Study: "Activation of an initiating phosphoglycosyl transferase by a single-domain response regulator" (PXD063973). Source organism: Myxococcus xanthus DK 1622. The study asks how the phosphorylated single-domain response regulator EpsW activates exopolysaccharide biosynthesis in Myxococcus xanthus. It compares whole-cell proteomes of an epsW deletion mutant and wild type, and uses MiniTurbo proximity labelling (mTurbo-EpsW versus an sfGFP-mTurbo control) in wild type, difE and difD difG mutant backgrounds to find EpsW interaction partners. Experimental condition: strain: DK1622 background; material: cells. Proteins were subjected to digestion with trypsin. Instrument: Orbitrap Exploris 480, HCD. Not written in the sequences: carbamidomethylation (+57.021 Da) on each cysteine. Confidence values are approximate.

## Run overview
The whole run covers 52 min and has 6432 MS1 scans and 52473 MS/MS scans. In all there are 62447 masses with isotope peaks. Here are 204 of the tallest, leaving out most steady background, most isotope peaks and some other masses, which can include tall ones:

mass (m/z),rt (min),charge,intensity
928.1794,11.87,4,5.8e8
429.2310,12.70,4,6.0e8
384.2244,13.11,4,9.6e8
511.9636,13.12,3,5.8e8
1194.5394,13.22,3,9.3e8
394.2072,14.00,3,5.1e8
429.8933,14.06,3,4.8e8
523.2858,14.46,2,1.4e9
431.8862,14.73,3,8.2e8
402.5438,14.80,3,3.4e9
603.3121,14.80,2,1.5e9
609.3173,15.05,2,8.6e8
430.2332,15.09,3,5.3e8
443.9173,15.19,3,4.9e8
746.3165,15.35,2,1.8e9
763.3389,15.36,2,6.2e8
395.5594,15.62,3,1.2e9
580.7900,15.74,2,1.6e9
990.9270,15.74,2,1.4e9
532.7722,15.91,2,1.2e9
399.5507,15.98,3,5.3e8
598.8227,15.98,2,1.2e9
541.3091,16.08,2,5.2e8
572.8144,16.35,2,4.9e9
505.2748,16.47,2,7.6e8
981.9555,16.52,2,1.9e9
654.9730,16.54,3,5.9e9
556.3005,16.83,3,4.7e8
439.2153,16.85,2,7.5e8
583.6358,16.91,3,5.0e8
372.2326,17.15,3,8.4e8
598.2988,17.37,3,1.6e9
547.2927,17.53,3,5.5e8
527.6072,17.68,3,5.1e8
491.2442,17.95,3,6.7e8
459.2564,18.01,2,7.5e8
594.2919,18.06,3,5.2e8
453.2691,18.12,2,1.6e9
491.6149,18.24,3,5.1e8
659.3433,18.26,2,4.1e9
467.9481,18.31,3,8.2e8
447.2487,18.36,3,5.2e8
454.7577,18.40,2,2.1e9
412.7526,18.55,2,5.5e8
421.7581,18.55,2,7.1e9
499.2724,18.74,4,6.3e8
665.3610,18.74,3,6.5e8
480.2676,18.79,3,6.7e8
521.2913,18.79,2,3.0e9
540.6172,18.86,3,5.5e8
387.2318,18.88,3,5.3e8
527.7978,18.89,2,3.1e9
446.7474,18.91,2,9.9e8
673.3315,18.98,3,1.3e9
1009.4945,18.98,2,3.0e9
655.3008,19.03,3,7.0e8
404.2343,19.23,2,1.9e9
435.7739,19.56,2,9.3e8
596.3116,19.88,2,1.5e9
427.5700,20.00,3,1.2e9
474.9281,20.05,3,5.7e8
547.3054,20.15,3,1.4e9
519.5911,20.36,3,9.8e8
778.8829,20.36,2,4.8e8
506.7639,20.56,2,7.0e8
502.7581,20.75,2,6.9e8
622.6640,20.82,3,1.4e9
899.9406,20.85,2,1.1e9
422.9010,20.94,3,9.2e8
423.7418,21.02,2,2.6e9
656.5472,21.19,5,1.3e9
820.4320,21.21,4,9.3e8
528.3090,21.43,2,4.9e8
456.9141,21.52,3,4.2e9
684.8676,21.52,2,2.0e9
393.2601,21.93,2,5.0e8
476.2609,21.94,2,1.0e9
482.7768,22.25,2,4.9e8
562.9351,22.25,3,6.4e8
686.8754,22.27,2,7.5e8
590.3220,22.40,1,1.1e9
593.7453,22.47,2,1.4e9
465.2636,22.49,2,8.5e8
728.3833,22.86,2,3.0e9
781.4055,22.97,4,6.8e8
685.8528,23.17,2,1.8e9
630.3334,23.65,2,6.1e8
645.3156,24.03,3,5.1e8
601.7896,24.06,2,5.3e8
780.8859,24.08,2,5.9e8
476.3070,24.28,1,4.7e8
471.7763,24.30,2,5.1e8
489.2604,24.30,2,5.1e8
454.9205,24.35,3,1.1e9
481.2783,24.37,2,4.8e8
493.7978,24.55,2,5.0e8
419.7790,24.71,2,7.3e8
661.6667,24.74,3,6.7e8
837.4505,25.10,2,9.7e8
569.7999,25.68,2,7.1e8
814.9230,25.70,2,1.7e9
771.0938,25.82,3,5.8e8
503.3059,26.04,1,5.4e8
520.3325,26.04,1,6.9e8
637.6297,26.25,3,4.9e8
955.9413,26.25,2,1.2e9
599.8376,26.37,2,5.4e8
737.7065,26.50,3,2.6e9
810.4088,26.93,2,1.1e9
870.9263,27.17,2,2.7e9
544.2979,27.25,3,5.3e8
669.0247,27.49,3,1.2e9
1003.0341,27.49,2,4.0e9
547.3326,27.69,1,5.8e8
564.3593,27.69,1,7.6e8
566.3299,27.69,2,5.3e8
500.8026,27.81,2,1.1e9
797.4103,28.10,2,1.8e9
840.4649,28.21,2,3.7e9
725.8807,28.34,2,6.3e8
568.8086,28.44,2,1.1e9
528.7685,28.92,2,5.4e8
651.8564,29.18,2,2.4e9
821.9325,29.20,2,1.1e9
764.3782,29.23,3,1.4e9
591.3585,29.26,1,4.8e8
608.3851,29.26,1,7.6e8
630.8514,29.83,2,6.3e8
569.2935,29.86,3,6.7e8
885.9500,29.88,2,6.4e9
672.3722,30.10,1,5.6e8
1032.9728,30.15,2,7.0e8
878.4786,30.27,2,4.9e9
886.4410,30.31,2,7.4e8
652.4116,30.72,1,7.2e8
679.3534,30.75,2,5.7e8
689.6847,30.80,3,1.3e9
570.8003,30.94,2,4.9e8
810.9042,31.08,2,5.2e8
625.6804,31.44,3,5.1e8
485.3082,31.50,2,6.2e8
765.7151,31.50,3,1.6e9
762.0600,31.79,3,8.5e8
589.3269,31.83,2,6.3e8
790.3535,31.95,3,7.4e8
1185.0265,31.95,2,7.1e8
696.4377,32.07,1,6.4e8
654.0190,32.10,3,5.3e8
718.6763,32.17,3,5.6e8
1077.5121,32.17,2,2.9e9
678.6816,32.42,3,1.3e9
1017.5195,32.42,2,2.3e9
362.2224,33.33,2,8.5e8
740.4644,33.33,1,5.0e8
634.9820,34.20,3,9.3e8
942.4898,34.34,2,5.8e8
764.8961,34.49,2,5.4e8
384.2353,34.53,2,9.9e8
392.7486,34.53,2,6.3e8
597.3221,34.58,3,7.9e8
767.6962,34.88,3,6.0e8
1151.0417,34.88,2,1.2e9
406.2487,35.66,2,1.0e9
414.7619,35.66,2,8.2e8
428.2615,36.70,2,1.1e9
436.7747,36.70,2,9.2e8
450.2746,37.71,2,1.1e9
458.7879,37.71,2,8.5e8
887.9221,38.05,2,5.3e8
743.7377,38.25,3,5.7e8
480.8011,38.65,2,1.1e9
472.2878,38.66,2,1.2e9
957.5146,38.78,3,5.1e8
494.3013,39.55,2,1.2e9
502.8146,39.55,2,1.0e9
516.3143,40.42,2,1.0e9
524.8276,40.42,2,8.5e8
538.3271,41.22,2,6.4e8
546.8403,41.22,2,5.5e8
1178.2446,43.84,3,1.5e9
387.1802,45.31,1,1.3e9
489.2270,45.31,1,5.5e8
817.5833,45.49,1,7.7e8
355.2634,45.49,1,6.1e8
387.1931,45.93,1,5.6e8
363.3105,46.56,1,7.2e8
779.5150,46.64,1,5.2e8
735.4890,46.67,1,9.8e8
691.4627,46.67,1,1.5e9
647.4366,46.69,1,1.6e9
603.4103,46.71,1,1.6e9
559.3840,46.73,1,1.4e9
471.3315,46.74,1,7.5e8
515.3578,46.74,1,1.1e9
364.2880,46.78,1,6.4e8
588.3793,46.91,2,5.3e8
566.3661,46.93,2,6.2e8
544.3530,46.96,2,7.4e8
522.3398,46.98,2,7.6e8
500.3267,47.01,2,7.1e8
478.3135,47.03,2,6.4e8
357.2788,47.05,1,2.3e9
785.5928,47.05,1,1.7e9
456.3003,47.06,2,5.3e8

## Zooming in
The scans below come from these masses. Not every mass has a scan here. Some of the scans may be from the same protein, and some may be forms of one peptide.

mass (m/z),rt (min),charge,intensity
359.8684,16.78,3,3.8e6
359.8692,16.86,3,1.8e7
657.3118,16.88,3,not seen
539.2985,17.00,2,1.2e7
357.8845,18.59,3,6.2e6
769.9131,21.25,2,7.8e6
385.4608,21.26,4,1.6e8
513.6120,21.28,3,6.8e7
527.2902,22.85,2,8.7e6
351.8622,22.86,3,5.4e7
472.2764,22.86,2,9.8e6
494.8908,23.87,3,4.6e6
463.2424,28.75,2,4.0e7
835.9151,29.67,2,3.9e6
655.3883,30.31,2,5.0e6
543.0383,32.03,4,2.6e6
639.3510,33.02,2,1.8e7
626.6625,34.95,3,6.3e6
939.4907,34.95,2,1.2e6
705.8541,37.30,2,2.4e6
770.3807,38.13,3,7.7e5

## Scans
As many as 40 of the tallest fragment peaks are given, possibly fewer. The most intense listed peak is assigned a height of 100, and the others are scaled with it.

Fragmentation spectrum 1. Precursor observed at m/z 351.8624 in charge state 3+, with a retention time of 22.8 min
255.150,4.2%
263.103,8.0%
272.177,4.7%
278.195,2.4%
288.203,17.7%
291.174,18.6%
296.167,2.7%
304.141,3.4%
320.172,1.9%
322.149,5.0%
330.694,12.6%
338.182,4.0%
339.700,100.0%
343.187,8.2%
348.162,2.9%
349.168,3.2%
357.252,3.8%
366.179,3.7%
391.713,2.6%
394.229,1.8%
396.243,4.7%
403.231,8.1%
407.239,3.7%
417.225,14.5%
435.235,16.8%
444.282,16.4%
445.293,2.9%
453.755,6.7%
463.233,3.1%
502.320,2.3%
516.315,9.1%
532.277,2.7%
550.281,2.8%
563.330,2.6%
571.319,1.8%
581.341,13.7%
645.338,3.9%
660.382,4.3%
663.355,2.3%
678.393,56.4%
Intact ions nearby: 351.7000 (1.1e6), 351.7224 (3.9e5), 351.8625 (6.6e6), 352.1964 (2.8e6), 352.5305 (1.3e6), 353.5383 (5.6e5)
Ranked matches:
1) FDIPHSLPK (99%)
What each peak is: {"y3": 357.252, "y4": 444.282, "y5": 581.341, "y5++": 291.174, "y6": 678.393, "y6++": 339.700, "y7++": 396.243, "y8++": 453.755, "b2": 263.103, "b6++": 349.168, "y5-H2O": 563.330, "y6-H2O": 660.382, "y6-H2O++": 330.694, "PHS-H2O internal": 304.141, "HSL-H2O internal": 320.172, "PHS internal": 322.149, "HSL internal": 338.182, "IPHS internal": 435.235, "DIPH internal": 463.233}

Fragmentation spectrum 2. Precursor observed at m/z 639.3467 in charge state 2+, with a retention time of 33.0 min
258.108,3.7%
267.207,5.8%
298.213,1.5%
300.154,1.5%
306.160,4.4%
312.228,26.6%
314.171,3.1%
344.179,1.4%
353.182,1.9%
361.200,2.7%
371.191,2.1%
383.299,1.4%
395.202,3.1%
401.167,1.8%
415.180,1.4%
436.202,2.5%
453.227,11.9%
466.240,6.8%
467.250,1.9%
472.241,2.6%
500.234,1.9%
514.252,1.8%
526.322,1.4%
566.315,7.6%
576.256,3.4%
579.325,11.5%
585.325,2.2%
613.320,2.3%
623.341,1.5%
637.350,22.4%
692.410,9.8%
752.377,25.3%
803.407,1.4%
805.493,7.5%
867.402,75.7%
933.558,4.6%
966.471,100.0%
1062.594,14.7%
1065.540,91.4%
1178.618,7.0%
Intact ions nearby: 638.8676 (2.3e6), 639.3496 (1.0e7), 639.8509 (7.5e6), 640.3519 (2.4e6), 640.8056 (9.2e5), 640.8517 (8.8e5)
Ranked matches:
1) VLVVDDAIFMR (99%)
What each peak is: {"y2": 306.160, "y3": 453.227, "y4": 566.315, "y5": 637.350, "y6": 752.377, "y7": 867.402, "y8": 966.471, "y9": 1065.540, "y10": 1178.618, "b3": 312.228, "b5": 526.322, "y3-NH3": 436.202, "b6-H2O": 623.341, "DAI internal": 300.154, "VVD internal": 314.171, "VDDA internal": 401.167, "DDAI internal": 415.180}
Probably co-isolated: TIEQLILAGYR (2+), giving b3 344.179, y3 395.202, y4 466.240, b4 472.241, y5 579.325, b5 585.325, y6 692.410, y7 805.493, y8 933.558, y9 1062.594

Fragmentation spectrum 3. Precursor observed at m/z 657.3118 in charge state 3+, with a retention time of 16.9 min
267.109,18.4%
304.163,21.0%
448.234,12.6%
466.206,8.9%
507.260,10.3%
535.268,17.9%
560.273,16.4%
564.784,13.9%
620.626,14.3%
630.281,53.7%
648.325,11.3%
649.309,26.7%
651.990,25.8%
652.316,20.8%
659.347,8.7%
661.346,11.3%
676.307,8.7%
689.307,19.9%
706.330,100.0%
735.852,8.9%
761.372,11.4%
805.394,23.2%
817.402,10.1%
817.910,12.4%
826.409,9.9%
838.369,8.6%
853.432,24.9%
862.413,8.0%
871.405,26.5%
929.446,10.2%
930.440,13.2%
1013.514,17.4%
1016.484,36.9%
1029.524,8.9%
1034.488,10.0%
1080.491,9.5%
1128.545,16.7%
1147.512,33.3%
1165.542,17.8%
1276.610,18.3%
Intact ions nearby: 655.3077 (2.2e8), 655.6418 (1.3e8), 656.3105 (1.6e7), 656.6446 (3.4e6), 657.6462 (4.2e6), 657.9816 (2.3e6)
Ranked matches:
1) EVEQAHPVSGMVGNSAAMR (99%)
What each peak is: {"y4": 448.234, "y5": 535.268, "y6": 649.309, "y7": 706.330, "y8": 805.394, "y11": 1080.491, "y13": 1276.610, "y17++": 871.405, "b10": 1034.488, "b11": 1165.542, "y7-NH3": 689.307, "y17-H2O++": 862.413, "b6-H2O": 676.307, "b10-H2O": 1016.484, "b11-H2O": 1147.512, "b13-H2O++": 652.316, "EQAH internal": 466.206}

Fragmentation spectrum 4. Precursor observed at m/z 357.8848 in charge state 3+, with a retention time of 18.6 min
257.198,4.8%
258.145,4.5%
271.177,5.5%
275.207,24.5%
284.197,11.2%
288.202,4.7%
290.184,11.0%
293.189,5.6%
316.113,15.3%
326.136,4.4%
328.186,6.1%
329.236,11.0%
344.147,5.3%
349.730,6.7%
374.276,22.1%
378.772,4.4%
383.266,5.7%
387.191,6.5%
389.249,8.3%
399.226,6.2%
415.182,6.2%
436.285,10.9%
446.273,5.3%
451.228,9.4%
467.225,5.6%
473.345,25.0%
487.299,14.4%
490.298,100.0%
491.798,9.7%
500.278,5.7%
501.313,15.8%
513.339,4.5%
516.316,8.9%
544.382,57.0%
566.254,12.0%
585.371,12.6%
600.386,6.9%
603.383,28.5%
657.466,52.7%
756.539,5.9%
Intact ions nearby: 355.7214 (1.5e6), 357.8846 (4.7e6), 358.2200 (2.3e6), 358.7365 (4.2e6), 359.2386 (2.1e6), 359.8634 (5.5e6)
Ranked matches:
1) AEDVLAVVKK (99%)
What each peak is: {"y2": 275.207, "y3": 374.276, "y4": 473.345, "y5": 544.382, "y6": 657.466, "y6++": 329.236, "y7": 756.539, "y7++": 378.772, "y8++": 436.285, "b3": 316.113, "b4": 415.182, "y2-H2O": 257.198, "y9-H2O++": 491.798, "VLA internal": 284.197, "EDV-H2O internal": 326.136, "DVL internal": 328.186, "EDV internal": 344.147, "VLAV internal": 383.266, "DVLA internal": 399.226}

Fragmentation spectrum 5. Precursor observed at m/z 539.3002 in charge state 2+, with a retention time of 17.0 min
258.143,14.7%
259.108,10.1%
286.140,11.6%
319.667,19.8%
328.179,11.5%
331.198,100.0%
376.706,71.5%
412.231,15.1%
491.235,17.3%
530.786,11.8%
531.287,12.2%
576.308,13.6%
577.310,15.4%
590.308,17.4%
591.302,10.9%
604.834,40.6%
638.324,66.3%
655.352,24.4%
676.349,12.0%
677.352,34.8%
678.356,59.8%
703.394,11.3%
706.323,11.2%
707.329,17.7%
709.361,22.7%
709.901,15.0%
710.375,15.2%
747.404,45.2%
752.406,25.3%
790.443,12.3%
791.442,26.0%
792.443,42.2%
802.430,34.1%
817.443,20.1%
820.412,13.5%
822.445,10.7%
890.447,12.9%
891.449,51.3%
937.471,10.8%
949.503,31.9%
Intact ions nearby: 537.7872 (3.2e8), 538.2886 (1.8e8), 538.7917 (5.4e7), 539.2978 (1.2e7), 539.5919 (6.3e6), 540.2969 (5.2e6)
Ranked matches:
1) KFGSVLDPSK (90%)
What each peak is: {"y3": 331.198, "y8": 802.430, "y9": 949.503, "b7": 747.404, "precursor-NH3++": 530.786, "precursor-NH3++ iso1": 531.287}
Probably co-isolated: EFETATDLAPEHQK (3+), giving y3 412.231, y5 638.324, y6 709.361, y7 822.445, y8 937.471

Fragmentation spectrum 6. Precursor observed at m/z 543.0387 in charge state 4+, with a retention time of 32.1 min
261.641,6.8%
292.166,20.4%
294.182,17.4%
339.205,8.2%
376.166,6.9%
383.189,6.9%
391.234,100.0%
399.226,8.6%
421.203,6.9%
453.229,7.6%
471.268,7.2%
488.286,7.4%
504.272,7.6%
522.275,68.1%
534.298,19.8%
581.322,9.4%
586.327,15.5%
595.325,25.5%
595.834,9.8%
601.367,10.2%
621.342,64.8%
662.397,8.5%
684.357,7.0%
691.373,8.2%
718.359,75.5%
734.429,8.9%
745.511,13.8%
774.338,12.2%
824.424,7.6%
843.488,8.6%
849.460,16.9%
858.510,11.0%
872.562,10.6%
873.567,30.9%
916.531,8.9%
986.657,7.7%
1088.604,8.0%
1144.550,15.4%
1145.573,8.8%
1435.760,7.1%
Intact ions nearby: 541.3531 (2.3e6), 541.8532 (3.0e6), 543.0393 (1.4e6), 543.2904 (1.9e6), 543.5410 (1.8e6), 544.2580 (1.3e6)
Ranked matches:
1) YKELKPDLTTMDIVMPFK (99%)
What each peak is: {"y2": 294.182, "y3": 391.234, "y4": 522.275, "y4++": 261.641, "y5": 621.342, "y6": 734.429, "y7": 849.460, "b2": 292.166, "b3": 421.203, "b4": 534.298, "b5": 662.397, "b9": 1088.604, "b10++": 595.325, "b12++": 718.359, "b14++": 824.424, "b10-H2O++": 586.327}

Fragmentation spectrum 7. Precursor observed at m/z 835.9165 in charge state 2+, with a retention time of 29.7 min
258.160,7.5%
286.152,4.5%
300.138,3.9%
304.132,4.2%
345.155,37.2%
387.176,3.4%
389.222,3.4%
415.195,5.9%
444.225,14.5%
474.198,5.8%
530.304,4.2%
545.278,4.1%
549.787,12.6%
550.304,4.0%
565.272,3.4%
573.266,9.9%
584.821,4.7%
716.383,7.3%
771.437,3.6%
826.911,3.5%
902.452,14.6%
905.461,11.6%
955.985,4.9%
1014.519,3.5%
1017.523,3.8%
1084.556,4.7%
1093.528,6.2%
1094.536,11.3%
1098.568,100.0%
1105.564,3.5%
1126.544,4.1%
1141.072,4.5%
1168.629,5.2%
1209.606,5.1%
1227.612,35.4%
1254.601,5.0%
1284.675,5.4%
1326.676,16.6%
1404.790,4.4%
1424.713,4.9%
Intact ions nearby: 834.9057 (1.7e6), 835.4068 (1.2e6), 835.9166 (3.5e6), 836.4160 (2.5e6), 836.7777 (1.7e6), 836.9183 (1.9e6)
Ranked matches:
1) VM[Oxidation]GIQMDASFVITDK (90%)
What each peak is: {"y10": 1126.544, "y11": 1254.601, "y13": 1424.713, "b3": 304.132, "b5": 545.278, "precursor-H2O++": 826.911}

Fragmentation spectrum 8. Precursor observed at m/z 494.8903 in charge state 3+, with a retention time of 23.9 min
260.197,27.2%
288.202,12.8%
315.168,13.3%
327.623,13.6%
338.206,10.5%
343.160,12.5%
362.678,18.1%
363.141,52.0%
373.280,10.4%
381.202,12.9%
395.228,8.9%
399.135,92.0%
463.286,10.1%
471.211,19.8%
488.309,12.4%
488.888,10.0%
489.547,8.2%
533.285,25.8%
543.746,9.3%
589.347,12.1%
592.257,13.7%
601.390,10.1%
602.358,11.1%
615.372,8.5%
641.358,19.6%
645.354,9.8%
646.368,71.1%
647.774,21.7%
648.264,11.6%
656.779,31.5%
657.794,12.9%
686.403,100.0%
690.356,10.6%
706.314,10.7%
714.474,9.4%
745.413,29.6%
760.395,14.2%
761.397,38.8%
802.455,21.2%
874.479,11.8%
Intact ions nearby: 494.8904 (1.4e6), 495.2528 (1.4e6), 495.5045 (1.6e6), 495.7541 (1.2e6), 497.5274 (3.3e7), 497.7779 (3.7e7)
Ranked matches:
1) AVEGEGTDPGMLLR, carrying a calcium ion in place of two protons (+37.947 Da) at an undetermined site (40%)
2) other (60%)
What each peak is: {"y2": 288.202, "y5": 589.347, "y6": 686.403, "y11++": 592.257, "y12++": 656.779, "y13++": 706.314, "y13+++": 471.211, "y12-H2O++": 647.774, "y12-NH3++": 648.264, "precursor-H2O+++": 488.888}

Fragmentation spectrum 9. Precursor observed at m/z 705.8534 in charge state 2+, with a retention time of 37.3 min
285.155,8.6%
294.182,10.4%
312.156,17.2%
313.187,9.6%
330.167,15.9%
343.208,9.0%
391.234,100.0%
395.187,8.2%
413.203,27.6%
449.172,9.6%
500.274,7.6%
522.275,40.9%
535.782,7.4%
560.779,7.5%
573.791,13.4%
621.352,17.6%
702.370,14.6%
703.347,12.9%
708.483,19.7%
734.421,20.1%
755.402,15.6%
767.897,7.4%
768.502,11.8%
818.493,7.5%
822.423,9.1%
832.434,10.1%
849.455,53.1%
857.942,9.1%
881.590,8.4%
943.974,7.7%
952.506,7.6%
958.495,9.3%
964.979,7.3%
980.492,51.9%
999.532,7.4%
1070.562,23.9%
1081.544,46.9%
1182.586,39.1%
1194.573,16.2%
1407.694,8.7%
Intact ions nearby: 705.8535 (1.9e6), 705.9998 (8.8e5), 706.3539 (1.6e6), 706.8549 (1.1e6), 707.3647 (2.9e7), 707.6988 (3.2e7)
Against scan 6, the neutral mass is about 758.43 Da lighter. Recurring here: that scan's y2, y3, y4, y5, y6 and y7. Moved by the same mass: that scan's b9 to 330.167 (b3 here).
Ranked matches:
1) DLTTMDIVMPFK (99%)
What each peak is: {"y2": 294.182, "y3": 391.234, "y4": 522.275, "y5": 621.352, "y6": 734.421, "y7": 849.455, "y8": 980.492, "y9": 1081.544, "y10": 1182.586, "b3": 330.167, "y7-NH3": 832.434, "b3-H2O": 312.156, "b4-H2O": 413.203, "TTMD internal": 449.172}

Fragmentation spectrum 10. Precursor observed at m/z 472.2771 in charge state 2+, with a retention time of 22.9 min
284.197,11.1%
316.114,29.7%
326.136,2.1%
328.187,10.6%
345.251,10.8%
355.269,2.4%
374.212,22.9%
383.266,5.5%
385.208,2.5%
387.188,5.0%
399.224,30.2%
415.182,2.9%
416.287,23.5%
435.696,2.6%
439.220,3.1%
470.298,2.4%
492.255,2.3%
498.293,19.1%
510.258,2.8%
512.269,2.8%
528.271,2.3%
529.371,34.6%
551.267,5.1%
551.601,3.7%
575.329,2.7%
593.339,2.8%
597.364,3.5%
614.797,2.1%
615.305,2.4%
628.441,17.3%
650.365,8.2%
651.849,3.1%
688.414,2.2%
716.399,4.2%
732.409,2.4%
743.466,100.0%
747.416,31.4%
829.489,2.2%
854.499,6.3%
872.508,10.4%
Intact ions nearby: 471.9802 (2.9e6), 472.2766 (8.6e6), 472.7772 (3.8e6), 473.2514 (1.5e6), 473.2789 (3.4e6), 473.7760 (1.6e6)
Against scan 4, this peptide measures about 128.09 Da lighter. Shared peaks include scan 4's b3 and b4. Shifted by that mass: scan 4's y4 to 345.251 (y3 here), y5 to 416.287 (y4 here), y6 to 529.371 (y5 here), y7 to 628.441 (y6 here).
Ranked matches:
1) AEDVLAVVK (99%)
What each peak is: {"y3": 345.251, "y4": 416.287, "y5": 529.371, "y6": 628.441, "y7": 743.466, "y8": 872.508, "b3": 316.114, "b4": 415.182, "b5": 528.271, "y8-H2O": 854.499, "b5-H2O": 510.258, "a4": 387.188, "VLA internal": 284.197, "DVL internal": 328.187, "VLAV internal": 383.266, "DVLA internal": 399.224}

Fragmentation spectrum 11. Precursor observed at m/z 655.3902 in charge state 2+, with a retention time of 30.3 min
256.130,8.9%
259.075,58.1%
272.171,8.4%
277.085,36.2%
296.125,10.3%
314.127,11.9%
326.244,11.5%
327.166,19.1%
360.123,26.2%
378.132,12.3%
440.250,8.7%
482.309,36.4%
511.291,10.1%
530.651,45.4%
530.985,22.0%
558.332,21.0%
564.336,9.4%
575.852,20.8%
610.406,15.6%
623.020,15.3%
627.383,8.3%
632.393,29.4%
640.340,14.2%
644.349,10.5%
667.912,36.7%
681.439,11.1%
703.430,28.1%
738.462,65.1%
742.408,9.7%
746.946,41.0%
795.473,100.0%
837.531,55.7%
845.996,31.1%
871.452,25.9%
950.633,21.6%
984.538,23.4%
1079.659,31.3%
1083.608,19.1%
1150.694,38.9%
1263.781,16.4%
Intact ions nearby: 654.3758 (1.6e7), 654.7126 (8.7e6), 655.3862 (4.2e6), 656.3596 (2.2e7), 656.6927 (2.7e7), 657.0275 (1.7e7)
Ranked matches:
1) ILVIEDEPIIR (90%)
What each peak is: {"y5": 627.383, "y6": 742.408, "y7": 871.452, "y8": 984.538, "y9": 1083.608, "b3": 326.244}
Probably co-isolated: EM[Oxidation]TPSAALAEIVGAKPLPR (3+), giving y2 272.171, b2 277.085, b3 378.132, y4 482.309, y5 610.406, y6 681.439, y7 738.462, y8 837.531, y10 1079.659, y11 1150.694, y12 1263.781

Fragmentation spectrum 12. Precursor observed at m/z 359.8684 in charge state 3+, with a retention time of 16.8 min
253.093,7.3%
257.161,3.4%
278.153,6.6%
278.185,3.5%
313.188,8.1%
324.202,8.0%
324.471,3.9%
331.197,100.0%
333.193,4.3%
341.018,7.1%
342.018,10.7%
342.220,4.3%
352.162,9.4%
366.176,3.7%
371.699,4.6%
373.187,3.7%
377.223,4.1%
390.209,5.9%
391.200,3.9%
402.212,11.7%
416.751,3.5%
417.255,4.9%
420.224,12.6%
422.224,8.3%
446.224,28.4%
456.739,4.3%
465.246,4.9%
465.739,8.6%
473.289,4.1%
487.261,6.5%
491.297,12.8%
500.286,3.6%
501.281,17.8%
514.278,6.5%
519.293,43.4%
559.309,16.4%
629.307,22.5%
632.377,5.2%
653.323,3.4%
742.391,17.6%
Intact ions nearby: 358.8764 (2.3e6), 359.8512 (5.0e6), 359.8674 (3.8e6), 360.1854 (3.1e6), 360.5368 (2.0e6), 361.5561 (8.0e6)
Ranked matches:
1) KFGSVLDPSK (99%)
What each peak is: {"y3": 331.197, "y4": 446.224, "y5": 559.309, "b3": 333.193, "b4": 420.224, "b5": 519.293, "b6": 632.377, "y3-H2O": 313.188, "b4-H2O": 402.212, "b5-H2O": 501.281, "a5": 491.297, "FGSV internal": 391.200}
Probably co-isolated: FSTIDHVMK (3+), giving y2 278.153, y3 377.223, y4 514.278, y5 629.307, y6 742.391

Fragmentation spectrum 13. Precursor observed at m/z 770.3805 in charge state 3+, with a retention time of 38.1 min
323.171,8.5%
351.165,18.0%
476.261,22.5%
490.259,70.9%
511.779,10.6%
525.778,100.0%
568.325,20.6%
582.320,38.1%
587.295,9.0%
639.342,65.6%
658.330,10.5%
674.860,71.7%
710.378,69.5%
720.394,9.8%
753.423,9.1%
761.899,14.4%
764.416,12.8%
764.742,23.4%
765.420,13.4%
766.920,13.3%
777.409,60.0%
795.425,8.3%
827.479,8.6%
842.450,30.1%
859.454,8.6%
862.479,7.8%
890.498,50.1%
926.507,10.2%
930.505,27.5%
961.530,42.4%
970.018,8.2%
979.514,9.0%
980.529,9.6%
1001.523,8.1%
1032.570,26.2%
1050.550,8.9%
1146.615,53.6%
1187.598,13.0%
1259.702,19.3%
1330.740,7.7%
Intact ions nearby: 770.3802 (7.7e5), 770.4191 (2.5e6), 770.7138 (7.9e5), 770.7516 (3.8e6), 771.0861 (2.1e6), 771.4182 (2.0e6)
Ranked matches:
1) DIFASGGFEVVGEAANGLEAVEK (60%)
2) other (40%)
What each peak is: {"y8": 859.454, "y9": 930.505, "y10": 1001.523, "y12": 1187.598}

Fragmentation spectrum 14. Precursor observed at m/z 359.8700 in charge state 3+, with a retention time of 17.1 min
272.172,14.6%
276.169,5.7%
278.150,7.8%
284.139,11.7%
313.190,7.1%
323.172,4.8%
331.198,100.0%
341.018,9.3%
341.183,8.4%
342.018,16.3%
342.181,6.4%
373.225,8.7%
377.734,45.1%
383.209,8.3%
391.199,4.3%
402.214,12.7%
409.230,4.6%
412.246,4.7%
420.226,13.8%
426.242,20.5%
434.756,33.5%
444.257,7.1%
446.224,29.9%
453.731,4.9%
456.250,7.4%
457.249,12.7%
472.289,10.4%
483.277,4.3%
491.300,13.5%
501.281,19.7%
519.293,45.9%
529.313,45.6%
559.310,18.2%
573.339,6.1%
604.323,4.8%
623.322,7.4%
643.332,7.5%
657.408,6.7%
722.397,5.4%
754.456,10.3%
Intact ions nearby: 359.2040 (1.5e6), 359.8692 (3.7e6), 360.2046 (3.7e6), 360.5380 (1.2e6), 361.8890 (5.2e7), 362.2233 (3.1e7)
The same precursor as scan 12 and at about the same time. Shared peaks include that scan's b4, b5, y3, y4 and y5.
Ranked matches:
1) KFGSVLDPSK (99%)
What each peak is: {"y3": 331.198, "y4": 446.224, "y5": 559.310, "b2": 276.169, "b4": 420.226, "b5": 519.293, "y3-H2O": 313.190, "b4-H2O": 402.214, "b5-H2O": 501.281, "a5": 491.300, "FGSV internal": 391.199}

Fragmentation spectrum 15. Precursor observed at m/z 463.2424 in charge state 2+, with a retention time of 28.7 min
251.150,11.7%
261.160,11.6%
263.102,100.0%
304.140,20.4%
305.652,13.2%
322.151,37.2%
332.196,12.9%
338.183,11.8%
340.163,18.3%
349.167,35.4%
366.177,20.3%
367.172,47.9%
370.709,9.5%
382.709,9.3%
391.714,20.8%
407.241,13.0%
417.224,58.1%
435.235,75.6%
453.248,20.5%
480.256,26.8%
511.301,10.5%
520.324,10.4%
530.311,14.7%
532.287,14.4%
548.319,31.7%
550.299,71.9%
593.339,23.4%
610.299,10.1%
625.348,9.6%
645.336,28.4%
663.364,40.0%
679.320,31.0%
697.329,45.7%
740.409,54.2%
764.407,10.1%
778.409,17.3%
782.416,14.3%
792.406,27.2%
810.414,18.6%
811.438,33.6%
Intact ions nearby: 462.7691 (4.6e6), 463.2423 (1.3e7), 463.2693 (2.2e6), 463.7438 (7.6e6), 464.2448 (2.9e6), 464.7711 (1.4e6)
Compared with scan 1, the neutral mass is about 128.10 Da lighter. Recurring here: that scan's b2 and b6++. Shifted by that mass, divided by the ion's charge: scan 1's y5 to 453.248 (y4 here), y6 to 550.299 (y5 here), y7++ to 332.196 (y6++ here).
Ranked matches:
1) FDIPHSLP (99%)
What each peak is: {"y4": 453.248, "y5": 550.299, "y6++": 332.196, "y7": 778.409, "b2": 263.102, "b5": 610.299, "b5++": 305.652, "b6": 697.329, "b6++": 349.167, "b7": 810.414, "y4-H2O": 435.235, "y5-H2O": 532.287, "b6-H2O": 679.320, "b6-H2O++": 340.163, "b7-H2O": 792.406, "a7": 782.416, "PHS-H2O internal": 304.140, "PHS internal": 322.151, "HSL internal": 338.183}

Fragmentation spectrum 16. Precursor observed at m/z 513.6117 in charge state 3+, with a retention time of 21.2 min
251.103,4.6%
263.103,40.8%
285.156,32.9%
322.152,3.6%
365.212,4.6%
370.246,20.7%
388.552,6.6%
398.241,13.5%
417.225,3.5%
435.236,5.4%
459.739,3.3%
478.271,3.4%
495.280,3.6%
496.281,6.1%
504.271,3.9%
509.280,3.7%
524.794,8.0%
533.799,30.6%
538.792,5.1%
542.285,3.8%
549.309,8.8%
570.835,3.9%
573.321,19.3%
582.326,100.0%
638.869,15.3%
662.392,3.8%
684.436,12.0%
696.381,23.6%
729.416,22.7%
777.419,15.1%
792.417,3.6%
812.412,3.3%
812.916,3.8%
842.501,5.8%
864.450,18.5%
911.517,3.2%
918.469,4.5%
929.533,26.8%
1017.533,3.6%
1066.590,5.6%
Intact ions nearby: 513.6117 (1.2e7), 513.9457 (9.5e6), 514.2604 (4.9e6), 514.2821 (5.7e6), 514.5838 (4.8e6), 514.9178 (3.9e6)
Relative to scan 1, this peptide measures about 485.25 Da heavier. Recurring here: that scan's b2. Moved by the same mass, divided by the ion's charge: that scan's y3 to 842.501 (y7 here), y4 to 929.533 (y8 here), y5 to 1066.590 (y9 here), y5++ to 533.799 (y9++ here), y6++ to 582.326 (y10++ here).
Ranked matches:
1) FDIPHSLPKEEVK (99%)
What each peak is: {"y4": 504.271, "y6": 729.416, "y6++": 365.212, "y7": 842.501, "y8": 929.533, "y9": 1066.590, "y9++": 533.799, "y10++": 582.326, "y10+++": 388.552, "y11++": 638.869, "y12++": 696.381, "b2": 263.103, "y8-H2O": 911.517, "y9-H2O++": 524.794, "y10-H2O++": 573.321, "b9-H2O++": 509.280, "PHS internal": 322.152, "IPHS internal": 435.236}
Probably co-isolated: YSDIAMLSK (2+), giving b2 251.103, y4 478.271, y5 549.309, y6 662.392, y7 777.419, y8 864.450

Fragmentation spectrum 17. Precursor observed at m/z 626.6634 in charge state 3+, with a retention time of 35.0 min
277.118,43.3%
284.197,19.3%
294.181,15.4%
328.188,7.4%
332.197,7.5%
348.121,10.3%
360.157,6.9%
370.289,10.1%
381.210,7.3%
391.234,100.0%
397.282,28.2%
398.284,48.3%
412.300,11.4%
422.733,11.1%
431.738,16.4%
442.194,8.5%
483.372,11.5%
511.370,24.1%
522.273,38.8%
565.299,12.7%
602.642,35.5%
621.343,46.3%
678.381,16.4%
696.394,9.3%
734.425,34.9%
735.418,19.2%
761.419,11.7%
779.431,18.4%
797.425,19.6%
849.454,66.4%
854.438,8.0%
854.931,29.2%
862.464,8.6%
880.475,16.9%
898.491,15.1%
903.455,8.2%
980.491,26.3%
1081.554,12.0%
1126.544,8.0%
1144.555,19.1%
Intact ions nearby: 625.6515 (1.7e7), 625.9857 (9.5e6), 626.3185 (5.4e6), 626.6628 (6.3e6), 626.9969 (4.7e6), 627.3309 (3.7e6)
Compared with scan 6, the neutral mass is about 291.16 Da lighter. Recurring here: that scan's y2, y3, y4, y5, y6 and y7.
Ranked matches:
1) ELKPDLTTMDIVMPFK (99%)
What each peak is: {"y2": 294.181, "y3": 391.234, "y4": 522.273, "y5": 621.343, "y6": 734.425, "y7": 849.454, "y8": 980.491, "y9": 1081.554, "b6": 696.394, "b8": 898.491, "b10": 1144.555, "b5-H2O": 565.299, "b6-H2O": 678.381, "b7-H2O": 779.431, "b8-H2O": 880.475, "b10-H2O": 1126.544, "DIV internal": 328.188, "TMD internal": 348.121, "MDI internal": 360.157}

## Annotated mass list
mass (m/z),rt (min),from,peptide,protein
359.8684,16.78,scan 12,KFGSVLDPSK,Polyhydroxyalkanoic acid system protein (Q1D4W1)
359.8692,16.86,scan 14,KFGSVLDPSK,Polyhydroxyalkanoic acid system protein (Q1D4W1)
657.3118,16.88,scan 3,EVEQAHPVSGMVGNSAAMR,Sigma-54 dependent DNA-binding response regulator (Q1D033)
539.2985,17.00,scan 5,KFGSVLDPSK,Polyhydroxyalkanoic acid system protein (Q1D4W1)
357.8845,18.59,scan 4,AEDVLAVVKK,difD
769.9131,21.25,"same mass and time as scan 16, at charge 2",FDIPHSLPKEEVK,Polyhydroxyalkanoic acid system protein (Q1D4W1)
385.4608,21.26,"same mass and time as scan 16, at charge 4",FDIPHSLPKEEVK,Polyhydroxyalkanoic acid system protein (Q1D4W1)
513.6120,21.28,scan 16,FDIPHSLPKEEVK,Polyhydroxyalkanoic acid system protein (Q1D4W1)
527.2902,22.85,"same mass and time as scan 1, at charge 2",FDIPHSLPK,Polyhydroxyalkanoic acid system protein (Q1D4W1)
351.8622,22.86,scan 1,FDIPHSLPK,Polyhydroxyalkanoic acid system protein (Q1D4W1)
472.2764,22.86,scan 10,AEDVLAVVK,difD
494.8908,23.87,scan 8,AVEGEGTDPGMLLR with a calcium ion in place of two protons (+37.947 Da); the site is not settled (only a guess),"Polyhydroxyalkanoic acid system protein (Q1D4W1), if the peptide is right"
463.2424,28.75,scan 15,FDIPHSLP,Polyhydroxyalkanoic acid system protein (Q1D4W1)
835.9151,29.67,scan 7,VM[Oxidation]GIQMDASFVITDK,Polyhydroxyalkanoic acid system protein (Q1D4W1)
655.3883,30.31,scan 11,ILVIEDEPIIR,Sigma-54 dependent DNA-binding response regulator (Q1D033)
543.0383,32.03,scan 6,YKELKPDLTTMDIVMPFK,difD
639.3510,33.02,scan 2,VLVVDDAIFMR,difD
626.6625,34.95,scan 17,ELKPDLTTMDIVMPFK,difD
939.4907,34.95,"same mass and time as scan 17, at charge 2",ELKPDLTTMDIVMPFK,difD
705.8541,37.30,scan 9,DLTTMDIVMPFK,difD
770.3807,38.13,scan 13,DIFASGGFEVVGEAANGLEAVEK (uncertain),"difD, if the peptide is right"

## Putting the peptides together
- Scans 1, 5, 7, 12, 14, 15 and 16: 5 peptides of Polyhydroxyalkanoic acid system protein (MXAN_4137, Q1D4W1). These scans cover residues 6-18, 49-63 and 87-96 of its 106 residues. Scan 8 may belong here too.
- Scans 2, 4, 6, 9, 10 and 17: 6 peptides of Fibril biogenesis regulator DifD (difD, Q1CXR3). These scans cover residues 5-15, 43-60 and 108-117 of its 122 residues. Scan 13 may belong here too.
- Scans 3 and 11: 2 peptides of Sigma-54 dependent DNA-binding response regulator (MXAN_5853, Q1D033). These scans cover residues 4-14 and 128-146 of its 460 residues.